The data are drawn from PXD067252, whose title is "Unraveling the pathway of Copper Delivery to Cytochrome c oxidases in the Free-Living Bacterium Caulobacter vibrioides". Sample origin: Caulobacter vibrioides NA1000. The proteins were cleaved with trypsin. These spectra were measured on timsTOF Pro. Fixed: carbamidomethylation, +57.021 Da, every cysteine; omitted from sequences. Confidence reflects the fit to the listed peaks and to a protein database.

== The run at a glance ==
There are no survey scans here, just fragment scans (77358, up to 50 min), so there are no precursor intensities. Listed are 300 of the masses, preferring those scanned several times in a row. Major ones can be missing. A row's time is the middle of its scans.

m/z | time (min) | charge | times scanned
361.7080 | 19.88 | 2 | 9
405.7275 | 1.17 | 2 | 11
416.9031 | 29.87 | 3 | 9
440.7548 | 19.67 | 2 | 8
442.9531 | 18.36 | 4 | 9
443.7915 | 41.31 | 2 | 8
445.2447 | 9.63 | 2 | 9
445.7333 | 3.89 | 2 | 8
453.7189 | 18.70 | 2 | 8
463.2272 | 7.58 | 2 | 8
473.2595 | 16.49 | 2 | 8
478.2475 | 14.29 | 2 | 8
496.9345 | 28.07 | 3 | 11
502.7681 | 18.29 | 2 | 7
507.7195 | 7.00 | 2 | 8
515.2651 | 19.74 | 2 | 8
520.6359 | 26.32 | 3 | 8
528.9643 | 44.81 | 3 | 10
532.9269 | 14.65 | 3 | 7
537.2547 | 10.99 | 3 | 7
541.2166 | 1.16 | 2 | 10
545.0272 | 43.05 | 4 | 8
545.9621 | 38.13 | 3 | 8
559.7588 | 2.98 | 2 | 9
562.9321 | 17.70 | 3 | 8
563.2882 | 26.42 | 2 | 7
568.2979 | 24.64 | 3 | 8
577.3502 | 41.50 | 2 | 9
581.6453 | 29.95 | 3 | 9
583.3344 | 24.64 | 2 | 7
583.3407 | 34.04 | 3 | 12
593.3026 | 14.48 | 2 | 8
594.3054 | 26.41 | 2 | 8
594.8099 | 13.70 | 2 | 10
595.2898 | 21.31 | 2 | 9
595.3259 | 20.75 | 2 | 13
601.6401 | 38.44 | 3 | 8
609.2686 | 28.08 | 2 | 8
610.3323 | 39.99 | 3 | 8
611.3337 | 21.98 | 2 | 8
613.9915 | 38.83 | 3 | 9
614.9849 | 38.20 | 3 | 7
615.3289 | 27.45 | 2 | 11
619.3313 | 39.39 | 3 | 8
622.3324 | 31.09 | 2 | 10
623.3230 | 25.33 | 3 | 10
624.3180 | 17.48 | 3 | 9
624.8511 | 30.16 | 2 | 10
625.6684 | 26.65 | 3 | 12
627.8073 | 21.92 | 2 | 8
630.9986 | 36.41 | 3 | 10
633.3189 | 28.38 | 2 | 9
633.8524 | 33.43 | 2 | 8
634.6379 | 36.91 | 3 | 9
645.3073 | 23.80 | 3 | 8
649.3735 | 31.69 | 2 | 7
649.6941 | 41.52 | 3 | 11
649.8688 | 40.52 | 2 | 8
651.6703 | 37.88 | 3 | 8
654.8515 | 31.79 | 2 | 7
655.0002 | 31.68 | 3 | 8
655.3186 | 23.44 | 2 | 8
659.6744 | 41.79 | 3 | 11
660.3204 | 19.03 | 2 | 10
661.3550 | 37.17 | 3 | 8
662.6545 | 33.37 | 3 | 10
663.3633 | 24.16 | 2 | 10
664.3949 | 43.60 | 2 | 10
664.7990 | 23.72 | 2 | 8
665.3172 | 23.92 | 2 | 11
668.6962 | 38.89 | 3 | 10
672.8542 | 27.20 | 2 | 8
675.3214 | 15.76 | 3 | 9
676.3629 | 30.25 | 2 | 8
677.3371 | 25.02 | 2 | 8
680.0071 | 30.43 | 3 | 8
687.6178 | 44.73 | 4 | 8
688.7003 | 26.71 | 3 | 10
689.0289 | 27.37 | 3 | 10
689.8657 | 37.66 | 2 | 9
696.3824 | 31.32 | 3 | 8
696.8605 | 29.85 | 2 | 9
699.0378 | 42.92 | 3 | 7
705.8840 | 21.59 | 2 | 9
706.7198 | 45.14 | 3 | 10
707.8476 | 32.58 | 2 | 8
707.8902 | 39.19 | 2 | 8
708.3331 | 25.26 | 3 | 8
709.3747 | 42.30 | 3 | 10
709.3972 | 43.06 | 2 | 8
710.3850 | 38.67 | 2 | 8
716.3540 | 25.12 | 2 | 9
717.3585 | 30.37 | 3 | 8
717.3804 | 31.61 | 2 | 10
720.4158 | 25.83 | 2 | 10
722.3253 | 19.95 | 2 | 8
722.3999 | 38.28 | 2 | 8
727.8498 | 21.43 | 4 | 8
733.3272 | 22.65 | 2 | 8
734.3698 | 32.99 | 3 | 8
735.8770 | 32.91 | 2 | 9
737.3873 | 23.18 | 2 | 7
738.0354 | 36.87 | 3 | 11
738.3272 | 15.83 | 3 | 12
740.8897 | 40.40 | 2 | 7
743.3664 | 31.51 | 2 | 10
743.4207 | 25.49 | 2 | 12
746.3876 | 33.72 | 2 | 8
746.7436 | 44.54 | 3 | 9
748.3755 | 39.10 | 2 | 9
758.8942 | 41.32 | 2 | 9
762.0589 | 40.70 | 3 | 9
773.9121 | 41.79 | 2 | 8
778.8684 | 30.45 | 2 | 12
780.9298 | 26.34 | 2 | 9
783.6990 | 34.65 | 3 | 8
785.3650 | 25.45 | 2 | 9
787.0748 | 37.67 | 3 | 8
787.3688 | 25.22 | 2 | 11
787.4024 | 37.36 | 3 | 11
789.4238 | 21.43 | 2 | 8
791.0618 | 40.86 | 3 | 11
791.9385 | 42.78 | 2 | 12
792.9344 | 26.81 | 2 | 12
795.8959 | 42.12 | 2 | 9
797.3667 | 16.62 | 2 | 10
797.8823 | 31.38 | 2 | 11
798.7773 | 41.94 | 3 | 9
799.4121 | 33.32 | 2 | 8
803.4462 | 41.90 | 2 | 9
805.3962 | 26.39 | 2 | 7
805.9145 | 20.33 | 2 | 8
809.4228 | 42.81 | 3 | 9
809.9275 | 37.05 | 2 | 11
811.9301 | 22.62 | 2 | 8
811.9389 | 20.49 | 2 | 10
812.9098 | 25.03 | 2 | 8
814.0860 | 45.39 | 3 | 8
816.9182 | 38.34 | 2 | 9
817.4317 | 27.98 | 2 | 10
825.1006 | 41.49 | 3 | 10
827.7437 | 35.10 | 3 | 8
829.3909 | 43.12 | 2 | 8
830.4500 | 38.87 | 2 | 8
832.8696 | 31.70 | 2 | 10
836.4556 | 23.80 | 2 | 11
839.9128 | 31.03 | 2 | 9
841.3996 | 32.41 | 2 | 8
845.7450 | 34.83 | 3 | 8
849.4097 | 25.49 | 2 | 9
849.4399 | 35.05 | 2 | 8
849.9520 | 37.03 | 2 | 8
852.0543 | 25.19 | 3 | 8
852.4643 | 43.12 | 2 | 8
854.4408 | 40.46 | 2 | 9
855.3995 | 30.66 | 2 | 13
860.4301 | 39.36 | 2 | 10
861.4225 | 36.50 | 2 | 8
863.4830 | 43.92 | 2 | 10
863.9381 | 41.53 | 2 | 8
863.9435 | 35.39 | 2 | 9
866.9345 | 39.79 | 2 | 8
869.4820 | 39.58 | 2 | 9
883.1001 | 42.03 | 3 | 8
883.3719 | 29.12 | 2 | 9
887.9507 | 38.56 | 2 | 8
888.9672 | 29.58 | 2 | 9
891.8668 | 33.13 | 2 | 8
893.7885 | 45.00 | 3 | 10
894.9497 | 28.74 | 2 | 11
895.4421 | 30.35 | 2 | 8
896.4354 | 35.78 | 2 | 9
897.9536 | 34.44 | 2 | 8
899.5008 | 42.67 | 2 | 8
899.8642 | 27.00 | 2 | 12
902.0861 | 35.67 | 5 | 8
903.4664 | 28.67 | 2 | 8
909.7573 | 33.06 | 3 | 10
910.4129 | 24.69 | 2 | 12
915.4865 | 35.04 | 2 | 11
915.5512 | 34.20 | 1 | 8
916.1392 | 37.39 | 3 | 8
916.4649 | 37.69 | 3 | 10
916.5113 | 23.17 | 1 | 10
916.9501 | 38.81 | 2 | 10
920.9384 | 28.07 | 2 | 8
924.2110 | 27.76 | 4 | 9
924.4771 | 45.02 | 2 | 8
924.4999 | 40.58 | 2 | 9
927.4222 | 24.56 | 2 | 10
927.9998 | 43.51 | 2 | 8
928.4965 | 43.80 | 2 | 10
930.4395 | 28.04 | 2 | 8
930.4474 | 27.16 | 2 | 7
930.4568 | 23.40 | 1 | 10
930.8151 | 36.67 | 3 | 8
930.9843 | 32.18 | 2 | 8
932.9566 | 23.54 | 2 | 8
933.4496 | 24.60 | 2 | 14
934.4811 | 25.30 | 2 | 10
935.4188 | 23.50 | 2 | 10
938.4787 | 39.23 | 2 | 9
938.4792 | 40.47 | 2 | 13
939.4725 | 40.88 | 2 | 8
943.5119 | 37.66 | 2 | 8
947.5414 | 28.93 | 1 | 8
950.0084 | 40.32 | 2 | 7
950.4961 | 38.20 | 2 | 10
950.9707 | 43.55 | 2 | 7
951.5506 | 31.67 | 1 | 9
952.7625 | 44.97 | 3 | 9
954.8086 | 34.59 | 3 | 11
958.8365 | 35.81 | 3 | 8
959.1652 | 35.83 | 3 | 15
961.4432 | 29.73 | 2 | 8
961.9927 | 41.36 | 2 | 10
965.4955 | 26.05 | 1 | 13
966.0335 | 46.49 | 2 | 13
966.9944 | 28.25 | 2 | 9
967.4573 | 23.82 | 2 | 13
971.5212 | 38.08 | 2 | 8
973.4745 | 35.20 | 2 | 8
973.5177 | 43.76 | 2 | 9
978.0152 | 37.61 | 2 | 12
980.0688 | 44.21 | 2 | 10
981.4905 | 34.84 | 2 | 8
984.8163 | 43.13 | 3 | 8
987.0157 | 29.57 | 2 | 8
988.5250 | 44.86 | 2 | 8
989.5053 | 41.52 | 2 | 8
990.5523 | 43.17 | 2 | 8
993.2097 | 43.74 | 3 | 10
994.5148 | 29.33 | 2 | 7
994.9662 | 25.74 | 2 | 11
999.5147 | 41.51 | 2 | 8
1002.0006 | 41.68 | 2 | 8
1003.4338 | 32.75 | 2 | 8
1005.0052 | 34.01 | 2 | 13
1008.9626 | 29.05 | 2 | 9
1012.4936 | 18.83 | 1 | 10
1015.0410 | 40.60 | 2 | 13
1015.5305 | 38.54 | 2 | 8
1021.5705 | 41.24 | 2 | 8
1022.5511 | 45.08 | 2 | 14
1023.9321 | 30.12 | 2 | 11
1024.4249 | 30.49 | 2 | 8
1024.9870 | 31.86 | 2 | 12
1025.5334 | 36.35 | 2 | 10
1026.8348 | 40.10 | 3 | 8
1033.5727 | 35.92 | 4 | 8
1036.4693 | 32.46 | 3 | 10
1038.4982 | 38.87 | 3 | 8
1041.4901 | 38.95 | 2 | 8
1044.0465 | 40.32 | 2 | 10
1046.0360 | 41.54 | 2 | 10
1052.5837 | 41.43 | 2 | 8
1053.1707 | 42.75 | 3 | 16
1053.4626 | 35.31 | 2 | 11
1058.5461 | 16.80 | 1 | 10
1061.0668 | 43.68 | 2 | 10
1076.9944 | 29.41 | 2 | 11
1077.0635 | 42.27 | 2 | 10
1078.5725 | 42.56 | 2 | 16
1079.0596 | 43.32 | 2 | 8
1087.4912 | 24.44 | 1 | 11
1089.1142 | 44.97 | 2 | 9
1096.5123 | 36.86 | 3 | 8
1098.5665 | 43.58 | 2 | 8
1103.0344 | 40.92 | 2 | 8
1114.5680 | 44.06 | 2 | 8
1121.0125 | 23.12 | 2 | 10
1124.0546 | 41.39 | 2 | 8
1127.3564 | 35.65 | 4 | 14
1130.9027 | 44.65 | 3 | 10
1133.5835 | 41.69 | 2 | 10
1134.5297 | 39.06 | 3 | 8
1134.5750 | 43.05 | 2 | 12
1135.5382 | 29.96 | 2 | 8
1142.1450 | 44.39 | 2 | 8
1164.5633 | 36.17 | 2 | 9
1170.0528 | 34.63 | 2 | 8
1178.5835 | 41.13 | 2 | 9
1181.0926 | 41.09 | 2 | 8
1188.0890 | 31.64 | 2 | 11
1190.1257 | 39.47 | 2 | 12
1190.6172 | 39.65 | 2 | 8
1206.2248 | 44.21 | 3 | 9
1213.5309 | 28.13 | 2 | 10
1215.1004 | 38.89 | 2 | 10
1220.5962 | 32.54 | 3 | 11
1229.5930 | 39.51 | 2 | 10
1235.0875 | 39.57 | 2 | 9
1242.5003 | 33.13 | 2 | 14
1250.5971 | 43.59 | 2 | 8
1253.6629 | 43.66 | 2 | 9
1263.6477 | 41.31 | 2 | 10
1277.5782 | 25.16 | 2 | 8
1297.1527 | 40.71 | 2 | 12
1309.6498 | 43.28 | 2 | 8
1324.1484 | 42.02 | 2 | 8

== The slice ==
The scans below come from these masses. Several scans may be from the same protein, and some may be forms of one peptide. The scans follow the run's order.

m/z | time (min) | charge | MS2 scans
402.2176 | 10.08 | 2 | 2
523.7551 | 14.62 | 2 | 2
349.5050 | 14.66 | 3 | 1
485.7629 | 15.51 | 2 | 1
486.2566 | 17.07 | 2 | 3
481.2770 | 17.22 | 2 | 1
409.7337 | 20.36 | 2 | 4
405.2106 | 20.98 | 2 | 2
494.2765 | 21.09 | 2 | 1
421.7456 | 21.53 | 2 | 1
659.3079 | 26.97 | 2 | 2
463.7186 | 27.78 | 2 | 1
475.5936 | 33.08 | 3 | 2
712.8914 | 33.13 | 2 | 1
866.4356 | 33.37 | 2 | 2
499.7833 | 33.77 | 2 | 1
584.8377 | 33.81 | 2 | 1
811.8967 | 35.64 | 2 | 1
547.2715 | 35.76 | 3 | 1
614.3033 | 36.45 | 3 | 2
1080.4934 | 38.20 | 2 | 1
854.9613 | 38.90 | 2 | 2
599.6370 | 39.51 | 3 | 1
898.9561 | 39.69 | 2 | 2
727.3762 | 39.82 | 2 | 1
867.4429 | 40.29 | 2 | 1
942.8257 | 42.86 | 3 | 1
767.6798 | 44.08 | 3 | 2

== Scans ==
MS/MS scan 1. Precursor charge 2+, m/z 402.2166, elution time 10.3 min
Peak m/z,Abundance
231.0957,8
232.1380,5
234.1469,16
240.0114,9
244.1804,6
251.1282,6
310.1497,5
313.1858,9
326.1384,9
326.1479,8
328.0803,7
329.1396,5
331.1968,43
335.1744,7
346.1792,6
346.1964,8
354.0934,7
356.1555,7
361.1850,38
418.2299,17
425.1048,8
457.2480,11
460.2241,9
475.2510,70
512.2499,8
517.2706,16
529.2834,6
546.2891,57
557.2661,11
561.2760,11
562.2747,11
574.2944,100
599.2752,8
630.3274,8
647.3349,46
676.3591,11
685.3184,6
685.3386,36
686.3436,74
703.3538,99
Labelled peaks:
ion	m/z
y2 +SK	234.1469
y3 +P	331.1968
y4 +S	418.2299
y5 +G	475.2510
y6 +A	546.2891
y7 +T	647.3349
y3-H2O	313.1858
y8-H2O	686.3436
Candidates: {"VGTAGSPSK": "near certain"}
Protein: Flagellar hook protein FlgE (flgE, P35806)

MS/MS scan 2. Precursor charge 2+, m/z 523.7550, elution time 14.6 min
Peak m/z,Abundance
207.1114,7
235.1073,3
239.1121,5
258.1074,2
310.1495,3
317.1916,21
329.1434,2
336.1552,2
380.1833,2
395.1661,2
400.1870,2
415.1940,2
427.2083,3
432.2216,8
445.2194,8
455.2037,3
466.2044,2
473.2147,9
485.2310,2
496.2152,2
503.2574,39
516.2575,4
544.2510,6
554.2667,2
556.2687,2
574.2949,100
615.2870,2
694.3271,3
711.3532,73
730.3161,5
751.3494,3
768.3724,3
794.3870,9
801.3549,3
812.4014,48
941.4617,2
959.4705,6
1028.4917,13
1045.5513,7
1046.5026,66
Labelled peaks:
ion	m/z
y3 +AAR	317.1916
y4 +D	432.2216
y5 +A	503.2574
y6 +A	574.2949
y7 +H	711.3532
y8 +T	812.4014
y9 +F	959.4705
b2 +SF	235.1073
b3 +T	336.1552
b4 +H	473.2147
b5 +A	544.2510
b6 +A	615.2870
b7 +D	730.3161
b8 +A	801.3549
y4-NH3	415.1940
y7-NH3	694.3271
y8-H2O	794.3870
y9-H2O	941.4617
b4-H2O	455.2037
a2	207.1114
a4	445.2194
a5	516.2575
precursor	1046.5026
TH internal	239.1121
AAD internal	258.1074
THA internal	310.1495
AADA internal	329.1434
HAAD internal	395.1661
Candidates: {"SFTHAADAAR": "near certain"}
Protein: DUF883 domain-containing protein (CCNA_03674, A0A0H3CC69)

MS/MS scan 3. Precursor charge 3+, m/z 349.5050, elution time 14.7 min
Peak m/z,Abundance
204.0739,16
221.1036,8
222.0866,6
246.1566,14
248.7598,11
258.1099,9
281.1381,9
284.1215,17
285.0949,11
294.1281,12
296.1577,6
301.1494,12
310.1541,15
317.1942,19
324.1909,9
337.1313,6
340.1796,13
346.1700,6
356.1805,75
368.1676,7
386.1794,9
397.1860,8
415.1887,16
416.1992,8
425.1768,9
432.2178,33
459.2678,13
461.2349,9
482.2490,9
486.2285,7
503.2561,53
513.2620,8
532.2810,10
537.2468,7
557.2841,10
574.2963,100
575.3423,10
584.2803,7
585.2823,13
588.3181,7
The same neutral mass as scan 2, at another charge and at about the same time. Recurring here: that scan's y3, y4, y5 and y6.
Labelled peaks:
ion	m/z
y2 +AR	246.1566
y3 +A	317.1942
y4 +D	432.2178
y5 +A	503.2561
y6 +A	574.2963
y7^2 +H	356.1805
y4-NH3	415.1887
y5-NH3	486.2285
AAD internal	258.1099
THA internal	310.1541
Candidates: {"SFTHAADAAR": "near certain"}
Protein: DUF883 domain-containing protein (CCNA_03674, A0A0H3CC69)

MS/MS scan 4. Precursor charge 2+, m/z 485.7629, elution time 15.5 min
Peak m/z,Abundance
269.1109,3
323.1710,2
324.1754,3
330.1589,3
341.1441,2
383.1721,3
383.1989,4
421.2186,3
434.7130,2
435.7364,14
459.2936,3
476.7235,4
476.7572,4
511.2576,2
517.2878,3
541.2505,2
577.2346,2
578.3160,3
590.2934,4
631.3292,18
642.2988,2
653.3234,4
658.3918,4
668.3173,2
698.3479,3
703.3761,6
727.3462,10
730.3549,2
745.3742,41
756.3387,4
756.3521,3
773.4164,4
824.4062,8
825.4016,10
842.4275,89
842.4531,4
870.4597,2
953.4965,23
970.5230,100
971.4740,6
Labelled peaks:
ion	m/z
y4	517.2878
y5 +N	631.3292
y6 +N	745.3742
y7 +P	842.4275
b5	511.2576
y7-NH3	825.4016
b3-NH3	323.1710
precursor-H2O^2	476.7572
precursor	970.5230
PNNGWV internal	668.3173
Candidates: {"KPNNGWVR": "near certain"}
Protein: Inner membrane-spanning protein YciB (yciB, A0A0H3CE37)

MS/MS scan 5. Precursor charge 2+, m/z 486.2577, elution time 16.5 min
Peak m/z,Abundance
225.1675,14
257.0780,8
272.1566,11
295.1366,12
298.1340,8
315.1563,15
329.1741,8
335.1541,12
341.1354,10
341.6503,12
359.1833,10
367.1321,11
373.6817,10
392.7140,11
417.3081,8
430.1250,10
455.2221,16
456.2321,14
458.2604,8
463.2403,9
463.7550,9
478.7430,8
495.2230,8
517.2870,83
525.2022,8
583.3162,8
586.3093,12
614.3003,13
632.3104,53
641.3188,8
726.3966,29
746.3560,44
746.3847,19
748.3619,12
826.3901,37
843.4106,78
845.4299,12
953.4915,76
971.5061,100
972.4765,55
Relative to scan 4, the neutral mass is about 0.99 Da heavier. Shared peaks include scan 4's y4. Moved by the same mass: that scan's y5 to 632.3104, y6 to 746.3560, y7 to 843.4106.
Labelled peaks:
ion	m/z
y4	517.2870
y5 +N[+0.9840]	632.3104
y6 +N	746.3560
y6^2	373.6817
y7 +P	843.4106
b4	455.2221
y7-NH3	826.3901
b5-NH3	495.2230
precursor	971.5061
Candidates: {"KPNN[+0.9840]GWVR": "near certain"}
Protein: Inner membrane-spanning protein YciB (yciB, A0A0H3CE37)

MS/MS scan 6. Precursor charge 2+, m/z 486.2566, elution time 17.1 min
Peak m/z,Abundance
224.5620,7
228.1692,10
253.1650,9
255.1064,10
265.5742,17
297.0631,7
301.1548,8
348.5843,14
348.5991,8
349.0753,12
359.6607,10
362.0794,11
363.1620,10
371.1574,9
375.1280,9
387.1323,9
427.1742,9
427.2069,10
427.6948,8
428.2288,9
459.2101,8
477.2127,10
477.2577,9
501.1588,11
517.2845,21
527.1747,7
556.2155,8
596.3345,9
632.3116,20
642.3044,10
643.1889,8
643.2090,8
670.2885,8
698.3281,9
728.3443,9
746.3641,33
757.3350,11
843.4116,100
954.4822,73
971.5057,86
Same precursor as scan 5. The peaks in common include that scan's y4, y5, y6 and y7.
Labelled peaks:
ion	m/z
y4	517.2845
y5 +N[+0.9840]	632.3116
y6 +N	746.3641
y7 +P	843.4116
b6	698.3281
precursor-H2O^2	477.2577
precursor	971.5057
Candidates: {"KPNN[+0.9840]GWVR": "near certain"}
Protein: Inner membrane-spanning protein YciB (yciB, A0A0H3CE37)

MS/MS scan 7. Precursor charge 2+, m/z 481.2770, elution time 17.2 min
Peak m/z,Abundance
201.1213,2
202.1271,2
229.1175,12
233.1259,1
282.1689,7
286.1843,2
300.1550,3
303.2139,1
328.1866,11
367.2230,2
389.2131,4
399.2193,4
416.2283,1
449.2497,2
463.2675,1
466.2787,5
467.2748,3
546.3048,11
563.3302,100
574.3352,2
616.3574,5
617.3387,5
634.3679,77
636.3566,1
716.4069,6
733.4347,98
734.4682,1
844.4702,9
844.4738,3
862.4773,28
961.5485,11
Labelled peaks:
ion	m/z
y2 +KR	303.2139
y3 +Y	466.2787
y4 +P	563.3302
y4^2	282.1689
y5 +A	634.3679
y6 +V	733.4347
y6^2	367.2230
y7 +E	862.4773
b2 +VE	229.1175
b3 +V	328.1866
b4 +A	399.2193
y2-NH3	286.1843
y3-NH3	449.2497
y4-NH3	546.3048
y5-NH3	617.3387
y6-NH3	716.4069
y7-H2O	844.4702
a2	201.1213
precursor	961.5485
EVA internal	300.1550
Candidates: {"VEVAPYKR": "near certain"}
Protein: Cysteine--tRNA ligase (cysS, B8GZS3)

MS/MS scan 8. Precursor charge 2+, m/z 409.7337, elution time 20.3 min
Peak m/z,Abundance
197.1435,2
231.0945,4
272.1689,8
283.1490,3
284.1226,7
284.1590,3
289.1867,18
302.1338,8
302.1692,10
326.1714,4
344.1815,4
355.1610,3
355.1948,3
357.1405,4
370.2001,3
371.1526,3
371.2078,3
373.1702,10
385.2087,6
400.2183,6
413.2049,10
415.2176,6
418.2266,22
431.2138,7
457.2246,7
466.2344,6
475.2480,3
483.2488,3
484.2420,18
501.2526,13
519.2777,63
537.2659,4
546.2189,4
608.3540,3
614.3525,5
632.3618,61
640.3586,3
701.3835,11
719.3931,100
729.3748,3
Labelled peaks:
ion	m/z
y3 +AAK	289.1867
y4 +E	418.2266
y5 +T	519.2777
y6 +L	632.3618
y7 +S	719.3931
y4-H2O	400.2183
y6-H2O	614.3525
y7-H2O	701.3835
TEA-H2O internal	284.1226
SLT-H2O internal	284.1590
TEA internal	302.1338
SLT internal	302.1692
LTE-H2O internal	326.1714
LTE internal	344.1815
TEAA internal	373.1702
LTEA internal	415.2176
SLTE internal	431.2138
Candidates: {"VSLTEAAK": "near certain"}
Protein: DUF883 domain-containing protein (CCNA_03674, A0A0H3CC69)

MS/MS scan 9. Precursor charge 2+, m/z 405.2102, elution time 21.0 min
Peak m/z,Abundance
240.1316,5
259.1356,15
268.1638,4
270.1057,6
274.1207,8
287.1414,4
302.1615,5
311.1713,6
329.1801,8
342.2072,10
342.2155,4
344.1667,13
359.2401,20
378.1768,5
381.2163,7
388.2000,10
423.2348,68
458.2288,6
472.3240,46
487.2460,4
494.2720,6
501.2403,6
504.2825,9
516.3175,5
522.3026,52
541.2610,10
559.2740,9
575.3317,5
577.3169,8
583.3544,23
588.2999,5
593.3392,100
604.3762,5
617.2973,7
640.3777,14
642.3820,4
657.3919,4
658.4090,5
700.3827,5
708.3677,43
Labelled peaks:
ion	m/z
y3 +FTR	423.2348
y4 +V	522.3026
y5 +A	593.3392
y6 +D	708.3677
y2-NH3	259.1356
y5-H2O	575.3317
b3-H2O	270.1057
b6-H2O	617.2973
Candidates: {"TDAVFTR": "near certain"}
Protein: Lipoprotein (CCNA_03168, A0A0H3CE45)

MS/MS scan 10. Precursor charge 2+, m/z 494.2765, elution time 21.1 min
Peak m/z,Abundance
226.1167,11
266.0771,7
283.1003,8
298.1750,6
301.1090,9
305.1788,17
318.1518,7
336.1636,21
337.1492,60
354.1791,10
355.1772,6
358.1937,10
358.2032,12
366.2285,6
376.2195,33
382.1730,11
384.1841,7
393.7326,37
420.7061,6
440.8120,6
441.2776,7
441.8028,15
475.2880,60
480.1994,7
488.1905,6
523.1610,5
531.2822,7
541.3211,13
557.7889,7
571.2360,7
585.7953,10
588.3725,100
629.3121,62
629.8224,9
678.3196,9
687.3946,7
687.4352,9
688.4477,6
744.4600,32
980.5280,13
Labelled peaks:
ion	m/z
y3 +TGK	305.1788
y4 +A	376.2195
y5 +V	475.2880
y6 +I	588.3725
y7 +V	687.4352
y8 +G	744.4600
b3 +ENG	301.1090
y4-H2O	358.2032
b3-H2O	283.1003
b4-H2O	382.1730
Candidates: {"ENGVIVATGK": "near certain"}
Protein: Flagellar hook protein FlgE (flgE, P35806)

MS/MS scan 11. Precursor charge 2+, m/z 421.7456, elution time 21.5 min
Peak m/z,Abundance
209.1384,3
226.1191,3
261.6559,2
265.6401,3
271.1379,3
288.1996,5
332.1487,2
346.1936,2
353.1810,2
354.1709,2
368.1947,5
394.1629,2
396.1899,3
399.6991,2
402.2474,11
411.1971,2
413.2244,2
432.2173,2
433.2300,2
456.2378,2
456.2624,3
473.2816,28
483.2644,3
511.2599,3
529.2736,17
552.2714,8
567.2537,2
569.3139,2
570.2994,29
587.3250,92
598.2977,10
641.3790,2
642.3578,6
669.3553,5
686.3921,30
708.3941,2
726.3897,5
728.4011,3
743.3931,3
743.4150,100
Labelled peaks:
ion	m/z
y2 +LR	288.1996
y3 +N	402.2474
y4 +A	473.2816
y5 +N	587.3250
y6 +V	686.3921
y7 +G	743.4150
y5-NH3	570.2994
y7-NH3	726.3897
b4-NH3	353.1810
GVN internal	271.1379
Candidates: {"VGVNANLR": "near certain"}
Protein: Flagellar hook protein FlgE (flgE, P35806)

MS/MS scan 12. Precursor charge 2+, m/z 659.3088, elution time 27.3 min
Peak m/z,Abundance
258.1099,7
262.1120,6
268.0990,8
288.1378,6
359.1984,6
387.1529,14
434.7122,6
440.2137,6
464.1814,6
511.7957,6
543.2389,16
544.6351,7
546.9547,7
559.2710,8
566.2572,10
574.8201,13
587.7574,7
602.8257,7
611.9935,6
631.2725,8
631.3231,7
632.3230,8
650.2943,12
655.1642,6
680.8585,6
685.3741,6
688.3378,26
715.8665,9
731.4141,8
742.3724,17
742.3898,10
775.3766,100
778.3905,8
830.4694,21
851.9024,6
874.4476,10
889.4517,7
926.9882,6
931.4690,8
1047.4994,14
Labelled peaks: no assignments
Candidates: no peptide assigned

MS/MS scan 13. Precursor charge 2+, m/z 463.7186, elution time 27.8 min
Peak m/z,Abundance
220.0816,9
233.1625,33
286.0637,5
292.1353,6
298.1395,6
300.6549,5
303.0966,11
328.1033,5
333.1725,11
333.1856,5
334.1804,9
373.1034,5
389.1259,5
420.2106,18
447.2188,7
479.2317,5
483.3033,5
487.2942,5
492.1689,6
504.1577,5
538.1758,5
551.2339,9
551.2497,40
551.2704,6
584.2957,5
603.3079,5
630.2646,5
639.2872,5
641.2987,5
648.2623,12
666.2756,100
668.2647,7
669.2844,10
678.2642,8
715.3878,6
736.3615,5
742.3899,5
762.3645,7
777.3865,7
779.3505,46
Labelled peaks:
ion	m/z
y3 +GEK	333.1725
y4 +S	420.2106
y5 +M	551.2497
y6 +D	666.2756
y7 +L	779.3505
y6-H2O	648.2623
a2	233.1625
Candidates: {"FLDMSGEK": "near certain"}
Protein: Cysteine--tRNA ligase (cysS, B8GZS3)

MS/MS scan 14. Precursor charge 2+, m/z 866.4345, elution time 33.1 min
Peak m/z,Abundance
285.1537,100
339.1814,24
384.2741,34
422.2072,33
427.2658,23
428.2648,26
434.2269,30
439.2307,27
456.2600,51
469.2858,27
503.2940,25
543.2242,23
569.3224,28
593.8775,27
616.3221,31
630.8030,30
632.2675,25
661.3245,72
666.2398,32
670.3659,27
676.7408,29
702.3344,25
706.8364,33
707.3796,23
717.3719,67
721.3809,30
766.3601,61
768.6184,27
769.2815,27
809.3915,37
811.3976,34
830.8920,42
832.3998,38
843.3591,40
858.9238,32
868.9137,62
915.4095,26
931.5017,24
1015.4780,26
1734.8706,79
Labelled peaks:
ion	m/z
y7	717.3719
y8 +D	832.3998
b3 +NGI	285.1537
b10	1015.4780
Candidates: {"NGIVANTMVDPSVSAEK": "very likely"}
Protein: Phosphodiesterase I/nucleotide pyrophosphatase (CCNA_01336, A0A0H3C690)

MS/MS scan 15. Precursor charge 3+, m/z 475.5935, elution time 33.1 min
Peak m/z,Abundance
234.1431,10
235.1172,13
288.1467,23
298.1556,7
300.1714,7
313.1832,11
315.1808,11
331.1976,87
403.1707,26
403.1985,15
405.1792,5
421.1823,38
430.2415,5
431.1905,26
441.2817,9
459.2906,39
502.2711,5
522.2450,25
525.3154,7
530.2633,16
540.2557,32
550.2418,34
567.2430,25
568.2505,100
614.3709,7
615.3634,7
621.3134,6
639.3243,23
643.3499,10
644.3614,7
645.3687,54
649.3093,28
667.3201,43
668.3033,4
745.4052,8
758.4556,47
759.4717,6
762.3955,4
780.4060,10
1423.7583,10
Labelled peaks:
ion	m/z
y2 +SK	234.1431
y3 +P	331.1976
y4 +K	459.2906
y5 +W	645.3687
y6 +L	758.4556
y11^2	644.3614
b2 +HP	235.1172
b4 +AD	421.1823
b5 +F	568.2505
b6 +V	667.3201
b7 +L	780.4060
y3-H2O	313.1832
y4-H2O	441.2817
b3-H2O	288.1467
b4-H2O	403.1707
b5-H2O	550.2418
b6-H2O	649.3093
b7-H2O	762.3955
a5	540.2557
a6	639.3243
LW internal	300.1714
WK internal	315.1808
PADF internal	431.1905
LWKP internal	525.3154
PADFV internal	530.2633
Candidates: {"HPADFVLWKPSK": "near certain"}
Protein: Cysteine--tRNA ligase (cysS, B8GZS3)

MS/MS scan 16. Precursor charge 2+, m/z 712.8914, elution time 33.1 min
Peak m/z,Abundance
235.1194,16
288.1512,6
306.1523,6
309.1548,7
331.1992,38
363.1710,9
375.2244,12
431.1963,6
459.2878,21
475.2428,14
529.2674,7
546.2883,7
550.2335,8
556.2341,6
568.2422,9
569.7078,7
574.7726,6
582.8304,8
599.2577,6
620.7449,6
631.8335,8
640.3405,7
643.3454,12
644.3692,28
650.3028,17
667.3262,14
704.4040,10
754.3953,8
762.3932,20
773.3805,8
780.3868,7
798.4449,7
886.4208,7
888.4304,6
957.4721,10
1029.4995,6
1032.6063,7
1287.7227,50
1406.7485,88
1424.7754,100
Same neutral mass as scan 15, in a different charge state and at about the same time. Shared peaks include that scan's b2, b5, b6, y3, y4 and y11^2.
Labelled peaks:
ion	m/z
y3 +PSK	331.1992
y4 +K	459.2878
y11	1287.7227
y11^2	644.3692
b2 +HP	235.1194
b3 +A	306.1523
b5 +DF	568.2422
b6 +V	667.3262
b3-H2O	288.1512
b5-H2O	550.2335
b7-H2O	762.3932
precursor	1424.7754
PADF internal	431.1963
PADFVL internal	643.3454
Candidates: {"HPADFVLWKPSK": "near certain"}
Protein: Cysteine--tRNA ligase (cysS, B8GZS3)

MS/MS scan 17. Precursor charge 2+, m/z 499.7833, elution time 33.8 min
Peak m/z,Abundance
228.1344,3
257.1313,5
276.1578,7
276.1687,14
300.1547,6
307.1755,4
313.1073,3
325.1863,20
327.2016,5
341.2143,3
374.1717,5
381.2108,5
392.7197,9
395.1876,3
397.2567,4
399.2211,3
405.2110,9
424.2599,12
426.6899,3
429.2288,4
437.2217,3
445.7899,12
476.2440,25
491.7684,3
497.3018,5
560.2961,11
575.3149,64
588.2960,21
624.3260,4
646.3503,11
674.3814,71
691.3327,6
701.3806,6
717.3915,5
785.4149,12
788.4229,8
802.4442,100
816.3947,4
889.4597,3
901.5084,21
Labelled peaks:
ion	m/z
y2 +TR	276.1687
y3 +E	405.2110
y4 +A	476.2440
y5 +V	575.3149
y6 +V	674.3814
y7 +Q	802.4442
y8 +V	901.5084
b3 +PVQ	325.1863
b4 +V	424.2599
y7-NH3	785.4149
y7-H2O^2	392.7197
b3-H2O	307.1755
VQ internal	228.1344
VAE internal	300.1547
VQV internal	327.2016
VVAE internal	399.2211
Candidates: {"PVQVVAETR": "near certain"}
Protein: Cell division protein DipI (dipI, A0A0H3CDB6)

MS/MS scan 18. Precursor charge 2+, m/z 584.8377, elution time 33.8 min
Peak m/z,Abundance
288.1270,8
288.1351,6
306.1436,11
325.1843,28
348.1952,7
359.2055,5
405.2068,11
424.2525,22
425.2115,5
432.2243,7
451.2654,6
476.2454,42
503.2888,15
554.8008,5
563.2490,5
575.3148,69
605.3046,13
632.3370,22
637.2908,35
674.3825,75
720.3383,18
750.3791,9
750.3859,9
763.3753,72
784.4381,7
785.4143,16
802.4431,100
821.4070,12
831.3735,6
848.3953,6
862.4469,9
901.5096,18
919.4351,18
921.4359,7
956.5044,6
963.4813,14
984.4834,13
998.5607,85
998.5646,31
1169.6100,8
Compared with scan 17, the neutral mass is about 170.11 Da heavier. The peaks in common include that scan's y3, y4, y5, y6, y7 and y8.
Labelled peaks:
ion	m/z
y3 +ETR	405.2068
y4 +A	476.2454
y5 +V	575.3148
y6 +V	674.3825
y7 +Q	802.4431
y8 +V	901.5096
y9 +P	998.5646
y7-H2O	784.4381
y7-NH3	785.4143
PVQ internal	325.1843
PVQV internal	424.2525
Candidates: {"GLPVQVVAETR": "near certain"}
Protein: Cell division protein DipI (dipI, A0A0H3CDB6)
Likely interfering peptide: FTAQDIADMR, 2+, precursor 584.28. Ions: b5 563.2490, y5 605.3046, y6 720.3383, y7 848.3953, y8 919.4351

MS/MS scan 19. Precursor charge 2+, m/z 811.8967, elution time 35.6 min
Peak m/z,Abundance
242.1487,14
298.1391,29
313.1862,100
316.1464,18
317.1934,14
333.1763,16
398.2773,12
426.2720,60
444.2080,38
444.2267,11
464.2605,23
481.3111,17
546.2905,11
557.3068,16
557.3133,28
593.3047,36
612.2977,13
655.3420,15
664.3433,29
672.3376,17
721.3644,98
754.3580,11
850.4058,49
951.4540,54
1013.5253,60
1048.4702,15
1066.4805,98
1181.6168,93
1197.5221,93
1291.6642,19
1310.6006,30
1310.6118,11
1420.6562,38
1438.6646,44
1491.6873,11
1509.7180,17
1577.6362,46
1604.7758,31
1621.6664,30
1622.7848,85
Labelled peaks:
ion	m/z
y3 +AAR	317.1934
y4 +F	464.2605
y5 +E	593.3047
y6 +A	664.3433
y7 +G	721.3644
y8 +E	850.4058
y9 +T	951.4540
y10 +D	1066.4805
y11 +M	1197.5221
y12 +L	1310.6006
y13 +Q	1438.6646
b3 +IAQ	313.1862
b4 +L	426.2720
b5 +M	557.3133
b6 +D	672.3376
y10-H2O	1048.4702
y13-H2O	1420.6562
y14-H2O	1491.6873
a4	398.2773
precursor	1622.7848
QL internal	242.1487
AQLM internal	444.2267
Candidates: {"IAQLMDTEGAEFAAR": "near certain"}
Protein: Enoyl-CoA hydratase (CCNA_00401, A0A0H3C585)

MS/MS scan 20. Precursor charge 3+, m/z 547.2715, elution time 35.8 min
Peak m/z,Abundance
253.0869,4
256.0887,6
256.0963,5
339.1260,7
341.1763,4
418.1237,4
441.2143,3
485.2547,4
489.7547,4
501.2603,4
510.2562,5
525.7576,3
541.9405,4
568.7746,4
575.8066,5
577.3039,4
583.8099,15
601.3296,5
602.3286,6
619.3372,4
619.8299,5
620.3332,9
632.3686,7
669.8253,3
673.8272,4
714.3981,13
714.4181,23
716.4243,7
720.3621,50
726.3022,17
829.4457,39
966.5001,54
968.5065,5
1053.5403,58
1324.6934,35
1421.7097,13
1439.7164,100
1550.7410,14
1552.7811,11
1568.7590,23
Labelled peaks: no assignments
Candidates: no confident match

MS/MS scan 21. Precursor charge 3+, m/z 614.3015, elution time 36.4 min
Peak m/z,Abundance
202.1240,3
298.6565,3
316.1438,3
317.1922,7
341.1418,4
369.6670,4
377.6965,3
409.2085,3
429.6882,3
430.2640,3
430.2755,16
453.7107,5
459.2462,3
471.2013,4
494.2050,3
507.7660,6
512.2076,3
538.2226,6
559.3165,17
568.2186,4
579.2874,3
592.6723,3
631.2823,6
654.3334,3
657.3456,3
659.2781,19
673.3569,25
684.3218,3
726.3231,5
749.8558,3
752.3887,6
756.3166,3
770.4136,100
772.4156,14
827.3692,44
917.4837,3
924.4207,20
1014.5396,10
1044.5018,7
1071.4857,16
Labelled peaks:
ion	m/z
y9	1071.4857
y13^2	749.8558
b7	770.4136
Candidates: {"LQTAEAREAFMAFAER": "long shot"}
Protein: Enoyl-CoA hydratase (CCNA_00401, A0A0H3C585), if the peptide is right

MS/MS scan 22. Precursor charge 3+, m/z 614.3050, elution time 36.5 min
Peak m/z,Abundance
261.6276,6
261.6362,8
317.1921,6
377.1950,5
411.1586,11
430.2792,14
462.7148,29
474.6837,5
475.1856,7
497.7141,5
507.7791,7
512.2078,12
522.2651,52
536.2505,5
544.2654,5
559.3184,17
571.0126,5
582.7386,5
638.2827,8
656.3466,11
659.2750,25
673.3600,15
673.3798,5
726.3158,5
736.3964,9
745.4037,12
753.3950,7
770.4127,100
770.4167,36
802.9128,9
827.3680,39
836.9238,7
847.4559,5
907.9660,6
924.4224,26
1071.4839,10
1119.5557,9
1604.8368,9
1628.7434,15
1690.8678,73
Labelled peaks:
ion	m/z
y4	522.2651
y4^2	261.6362
y9	1071.4839
y9^2	536.2505
b7	770.4167
y8-H2O	924.4224
y8-H2O^2	462.7148
b7-NH3	753.3950
b7-NH3^2	377.1950
Candidates: {"LQTAEAREAFMAFAER": "long shot", "VQLEDEARHTREAMR": "long shot"}
The fragments do not clearly separate these candidates.
Protein: Enoyl-CoA hydratase (CCNA_00401, A0A0H3C585), if the peptide is right

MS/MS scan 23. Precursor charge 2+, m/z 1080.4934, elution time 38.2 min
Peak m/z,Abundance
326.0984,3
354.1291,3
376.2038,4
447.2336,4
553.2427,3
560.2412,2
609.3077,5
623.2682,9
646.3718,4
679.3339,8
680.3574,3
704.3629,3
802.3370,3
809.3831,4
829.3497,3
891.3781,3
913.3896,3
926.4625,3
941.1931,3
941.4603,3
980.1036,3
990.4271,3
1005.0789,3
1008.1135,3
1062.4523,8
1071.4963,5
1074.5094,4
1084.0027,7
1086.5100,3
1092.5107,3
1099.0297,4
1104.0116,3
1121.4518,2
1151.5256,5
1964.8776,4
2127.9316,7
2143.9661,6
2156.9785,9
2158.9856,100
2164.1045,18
Labelled peaks:
ion	m/z
y5	609.3077
y7 +Q[+0.9840]A	809.3831
b6	623.2682
b11	1151.5256
b9-H2O	891.3781
precursor-H2O^2	1071.4963
Candidates: {"AYTDTAGQTLEEAQ[+0.9840]AYAAER": "toss-up"}
Protein: DUF883 domain-containing protein (CCNA_03674, A0A0H3CC69), if the peptide is right

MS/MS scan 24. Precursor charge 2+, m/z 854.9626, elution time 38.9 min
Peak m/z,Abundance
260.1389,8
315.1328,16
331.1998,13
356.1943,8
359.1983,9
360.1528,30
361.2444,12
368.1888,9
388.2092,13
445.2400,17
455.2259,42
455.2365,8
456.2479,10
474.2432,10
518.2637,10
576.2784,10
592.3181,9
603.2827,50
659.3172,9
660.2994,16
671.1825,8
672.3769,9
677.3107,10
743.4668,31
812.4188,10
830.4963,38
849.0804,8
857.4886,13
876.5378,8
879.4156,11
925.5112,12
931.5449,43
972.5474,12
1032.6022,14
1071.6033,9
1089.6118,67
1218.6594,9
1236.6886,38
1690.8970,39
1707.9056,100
Labelled peaks:
ion	m/z
y3 +TIK	361.2444
y7	743.4668
y8 +S	830.4963
y9 +T	931.5449
y10 +T	1032.6022
y11 +G	1089.6118
y12 +F	1236.6886
b4	360.1528
b9	879.4156
y11-H2O	1071.6033
y12-H2O	1218.6594
b5-H2O	455.2259
b6-NH3	603.2827
b7-H2O	659.3172
b7-NH3	660.2994
Candidates: {"NTGSLFGTTSPTAITIK": "near certain"}
Protein: Flagellar hook protein FlgE (flgE, P35806)

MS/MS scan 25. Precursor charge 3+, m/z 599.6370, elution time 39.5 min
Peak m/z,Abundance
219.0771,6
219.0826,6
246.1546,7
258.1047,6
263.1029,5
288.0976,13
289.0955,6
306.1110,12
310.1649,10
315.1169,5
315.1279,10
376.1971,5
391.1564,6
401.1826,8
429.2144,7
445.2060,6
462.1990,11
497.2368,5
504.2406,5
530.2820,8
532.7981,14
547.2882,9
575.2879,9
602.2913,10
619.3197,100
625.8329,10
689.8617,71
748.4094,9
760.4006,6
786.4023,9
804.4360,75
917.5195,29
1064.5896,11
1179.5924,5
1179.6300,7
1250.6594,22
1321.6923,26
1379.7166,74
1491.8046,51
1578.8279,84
Labelled peaks:
ion	m/z
y2 +AR	246.1546
y5 +PFE	619.3197
y5^2	310.1649
y7 +GK	804.4360
y8 +I	917.5195
y9 +F	1064.5896
y9^2	532.7981
y10 +D	1179.6300
y11 +A	1250.6594
y11^2	625.8329
y12 +A	1321.6923
y13^2 +G	689.8617
y14 +L	1491.8046
y15 +S	1578.8279
b2 +SM	219.0771
b3 +S	306.1110
y5-NH3	602.2913
b3-H2O	288.0976
b4-H2O	401.1826
DF internal	263.1029
GAAD internal	315.1279
PFEA internal	445.2060
Candidates: {"SMSLGAADFIGKPFEAR": "near certain"}
Protein: Two-component receiver domain protein (CCNA_00625, A0A0H3C5W1)

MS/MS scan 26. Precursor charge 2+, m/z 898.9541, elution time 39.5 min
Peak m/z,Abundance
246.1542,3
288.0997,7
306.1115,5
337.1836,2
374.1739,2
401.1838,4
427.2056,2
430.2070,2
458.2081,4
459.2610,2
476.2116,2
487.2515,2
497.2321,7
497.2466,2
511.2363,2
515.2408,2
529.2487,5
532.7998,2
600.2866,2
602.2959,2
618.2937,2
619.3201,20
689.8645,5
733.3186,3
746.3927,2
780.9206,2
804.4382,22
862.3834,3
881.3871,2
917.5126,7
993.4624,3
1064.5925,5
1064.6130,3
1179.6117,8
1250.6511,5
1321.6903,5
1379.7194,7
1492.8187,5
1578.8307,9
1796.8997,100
Same neutral mass as scan 25, in a different charge state and at about the same time. Shared peaks include scan 25's y8, y9, y9^2, y10, y11, y12, y13^2 and y15.
Labelled peaks:
ion	m/z
y2 +AR	246.1542
y5 +PFE	619.3201
y7 +GK	804.4382
y8 +I	917.5126
y8^2	459.2610
y9 +F	1064.5925
y9^2	532.7998
y10 +D	1179.6117
y11 +A	1250.6511
y12 +A	1321.6903
y13^2 +G	689.8645
y14^2 +L	746.3927
y15 +S	1578.8307
b3 +SMS	306.1115
b5 +LG	476.2116
b7 +AA	618.2937
b8 +D	733.3186
b10 +FI	993.4624
y5-NH3	602.2959
y15-H2O^2	780.9206
b3-H2O	288.0997
b4-H2O	401.1838
b5-H2O	458.2081
b6-H2O	529.2487
b7-H2O	600.2866
b9-H2O	862.3834
precursor	1796.8997
PFE internal	374.1739
Candidates: {"SMSLGAADFIGKPFEAR": "near certain"}
Protein: Two-component receiver domain protein (CCNA_00625, A0A0H3C5W1)

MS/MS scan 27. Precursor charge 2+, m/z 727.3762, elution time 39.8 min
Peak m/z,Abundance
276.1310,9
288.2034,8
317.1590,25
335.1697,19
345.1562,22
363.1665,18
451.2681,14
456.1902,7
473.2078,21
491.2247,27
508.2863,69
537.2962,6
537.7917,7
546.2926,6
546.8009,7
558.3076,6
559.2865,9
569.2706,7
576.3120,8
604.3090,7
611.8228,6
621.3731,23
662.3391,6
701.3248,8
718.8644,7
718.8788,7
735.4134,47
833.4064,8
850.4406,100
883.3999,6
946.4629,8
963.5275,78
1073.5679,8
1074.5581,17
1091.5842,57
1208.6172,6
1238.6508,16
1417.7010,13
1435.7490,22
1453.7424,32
Labelled peaks:
ion	m/z
y2 +LR	288.2034
y3 +Y	451.2681
y4 +G	508.2863
y5 +L	621.3731
y6 +N	735.4134
y7 +D	850.4406
y8 +L	963.5275
y9 +Q	1091.5842
y9^2	546.2926
y10 +F	1238.6508
b4	363.1665
b5 +Q	491.2247
b6 +L	604.3090
b9 +DNL	946.4629
y7-NH3	833.4064
y9-H2O	1073.5679
y9-NH3	1074.5581
y9-H2O^2	537.2962
b4-H2O	345.1562
b7-H2O	701.3248
a4	335.1697
a6	576.3120
precursor-NH3^2	718.8644
precursor	1453.7424
Candidates: {"AGSFQLDNLGYLR": "near certain"}
Protein: Flagellar hook protein FlgE (flgE, P35806)

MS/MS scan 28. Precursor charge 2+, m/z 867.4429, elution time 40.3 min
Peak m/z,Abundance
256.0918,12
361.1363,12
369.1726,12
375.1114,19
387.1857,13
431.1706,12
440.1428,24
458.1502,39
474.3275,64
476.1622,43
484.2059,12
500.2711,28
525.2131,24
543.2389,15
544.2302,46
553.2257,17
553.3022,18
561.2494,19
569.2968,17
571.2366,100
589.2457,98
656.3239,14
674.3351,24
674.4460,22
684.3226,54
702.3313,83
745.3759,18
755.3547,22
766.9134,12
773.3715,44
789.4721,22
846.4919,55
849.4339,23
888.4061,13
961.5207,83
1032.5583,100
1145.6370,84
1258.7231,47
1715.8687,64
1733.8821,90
Labelled peaks:
ion	m/z
y7	773.3715
b10	961.5207
b12 +SP	1145.6370
y7-H2O	755.3547
y14-NH3^2	702.3313
precursor	1733.8821
Candidates: {"LVTTGAVTAFSPMPGER": "toss-up", "AGAASCIVGRATEIAMR": "long shot"}
The fragments do not clearly separate these candidates.
Protein: Phosphodiesterase I/nucleotide pyrophosphatase (CCNA_01336, A0A0H3C690), if the peptide is right
Likely interfering peptide: DSNGTLLADGDTVTLIK, 2+, precursor 866.95. Ions: y4 474.3275, y6 674.4460, y7 789.4721, y8 846.4919, y10 1032.5583, y12 1258.7231

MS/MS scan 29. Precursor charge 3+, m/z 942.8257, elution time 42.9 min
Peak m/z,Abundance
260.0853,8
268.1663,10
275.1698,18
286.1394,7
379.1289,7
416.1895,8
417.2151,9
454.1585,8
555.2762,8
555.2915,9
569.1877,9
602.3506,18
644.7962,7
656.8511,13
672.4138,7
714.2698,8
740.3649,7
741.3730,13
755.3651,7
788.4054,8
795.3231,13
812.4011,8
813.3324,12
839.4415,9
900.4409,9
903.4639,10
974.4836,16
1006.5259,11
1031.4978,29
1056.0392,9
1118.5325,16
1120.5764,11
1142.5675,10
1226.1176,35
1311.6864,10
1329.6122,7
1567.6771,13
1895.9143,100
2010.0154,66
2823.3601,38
Labelled peaks:
ion	m/z
y3 +AGK	275.1698
y6 +EVV	602.3506
y8 +DA	788.4054
y10 +AD	974.4836
y11 +G	1031.4978
y12 +S	1118.5325
b14	1311.6864
Candidates: {"INAAGTTVNLADLGIVNASGADDAEVVAGK": "toss-up"}
Protein: Flagellar hook protein FlgE (flgE, P35806), if the peptide is right

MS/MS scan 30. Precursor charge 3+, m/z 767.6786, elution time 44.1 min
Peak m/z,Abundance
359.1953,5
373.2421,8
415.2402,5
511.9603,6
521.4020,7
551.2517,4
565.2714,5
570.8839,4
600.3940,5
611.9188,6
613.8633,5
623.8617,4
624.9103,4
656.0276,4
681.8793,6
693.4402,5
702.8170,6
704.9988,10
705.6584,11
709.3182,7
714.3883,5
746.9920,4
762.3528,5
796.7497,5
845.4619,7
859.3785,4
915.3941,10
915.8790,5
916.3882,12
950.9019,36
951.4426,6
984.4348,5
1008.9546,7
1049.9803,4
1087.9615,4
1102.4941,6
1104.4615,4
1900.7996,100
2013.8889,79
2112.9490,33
Labelled peaks: no assignments
Candidates: no reliable match

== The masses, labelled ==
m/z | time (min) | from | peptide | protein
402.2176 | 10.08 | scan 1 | VGTAGSPSK | flgE
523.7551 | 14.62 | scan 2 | SFTHAADAAR | DUF883 domain-containing protein (A0A0H3CC69)
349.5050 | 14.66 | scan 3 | SFTHAADAAR | DUF883 domain-containing protein (A0A0H3CC69)
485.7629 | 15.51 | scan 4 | KPNNGWVR | yciB
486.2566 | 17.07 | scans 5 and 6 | KPNN[+0.9840]GWVR | yciB
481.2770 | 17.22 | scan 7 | VEVAPYKR | cysS
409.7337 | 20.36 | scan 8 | VSLTEAAK | DUF883 domain-containing protein (A0A0H3CC69)
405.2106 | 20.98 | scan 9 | TDAVFTR | Lipoprotein (A0A0H3CE45)
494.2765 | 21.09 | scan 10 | ENGVIVATGK | flgE
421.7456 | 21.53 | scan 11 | VGVNANLR | flgE
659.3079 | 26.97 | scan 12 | unknown | -
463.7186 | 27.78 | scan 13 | FLDMSGEK | cysS
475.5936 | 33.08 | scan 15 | HPADFVLWKPSK | cysS
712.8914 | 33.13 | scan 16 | HPADFVLWKPSK | cysS
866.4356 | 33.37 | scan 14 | NGIVANTMVDPSVSAEK | Phosphodiesterase I/nucleotide pyrophosphatase (A0A0H3C690)
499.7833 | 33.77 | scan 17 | PVQVVAETR | dipI
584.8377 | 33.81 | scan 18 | GLPVQVVAETR | dipI
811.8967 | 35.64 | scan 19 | IAQLMDTEGAEFAAR | Enoyl-CoA hydratase (A0A0H3C585)
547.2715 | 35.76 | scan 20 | unknown | -
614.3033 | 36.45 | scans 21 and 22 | LQTAEAREAFMAFAER (only a guess) | Enoyl-CoA hydratase (A0A0H3C585), if the peptide is right
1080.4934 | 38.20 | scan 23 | AYTDTAGQTLEEAQ[+0.9840]AYAAER (uncertain) | DUF883 domain-containing protein (A0A0H3CC69), if the peptide is right
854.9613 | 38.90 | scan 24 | NTGSLFGTTSPTAITIK | flgE
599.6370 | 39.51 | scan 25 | SMSLGAADFIGKPFEAR | Two-component receiver domain protein (A0A0H3C5W1)
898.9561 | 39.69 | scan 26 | SMSLGAADFIGKPFEAR | Two-component receiver domain protein (A0A0H3C5W1)
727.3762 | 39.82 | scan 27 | AGSFQLDNLGYLR | flgE
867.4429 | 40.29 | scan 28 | LVTTGAVTAFSPMPGER (only a guess) | Phosphodiesterase I/nucleotide pyrophosphatase (A0A0H3C690), if the peptide is right
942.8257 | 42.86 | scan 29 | INAAGTTVNLADLGIVNASGADDAEVVAGK (uncertain) | flgE, if the peptide is right
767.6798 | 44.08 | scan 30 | unknown | -

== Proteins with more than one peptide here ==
- Scans 1, 10, 11, 24 and 27: 5 peptides of Flagellar hook protein FlgE (flgE, P35806). These scans cover residues 112-124, 171-178, 191-199, 237-246 and 394-410 of its 591 residues. Scan 29 may belong here too.
- Scans 2, 3 and 8: 2 peptides of DUF883 domain-containing protein (CCNA_03674, A0A0H3CC69). These scans cover residues 28-45 of its 114 residues. Scan 23 may belong here too.
- Scans 7, 13, 15 and 16: 3 peptides of Cysteine--tRNA ligase (cysS, B8GZS3). These scans cover residues 171-190 and 262-269 of its 463 residues.
- Scans 17 and 18: 2 peptides of Cell division protein DipI (dipI, A0A0H3CDB6). These scans cover residues 77-87 of its 181 residues.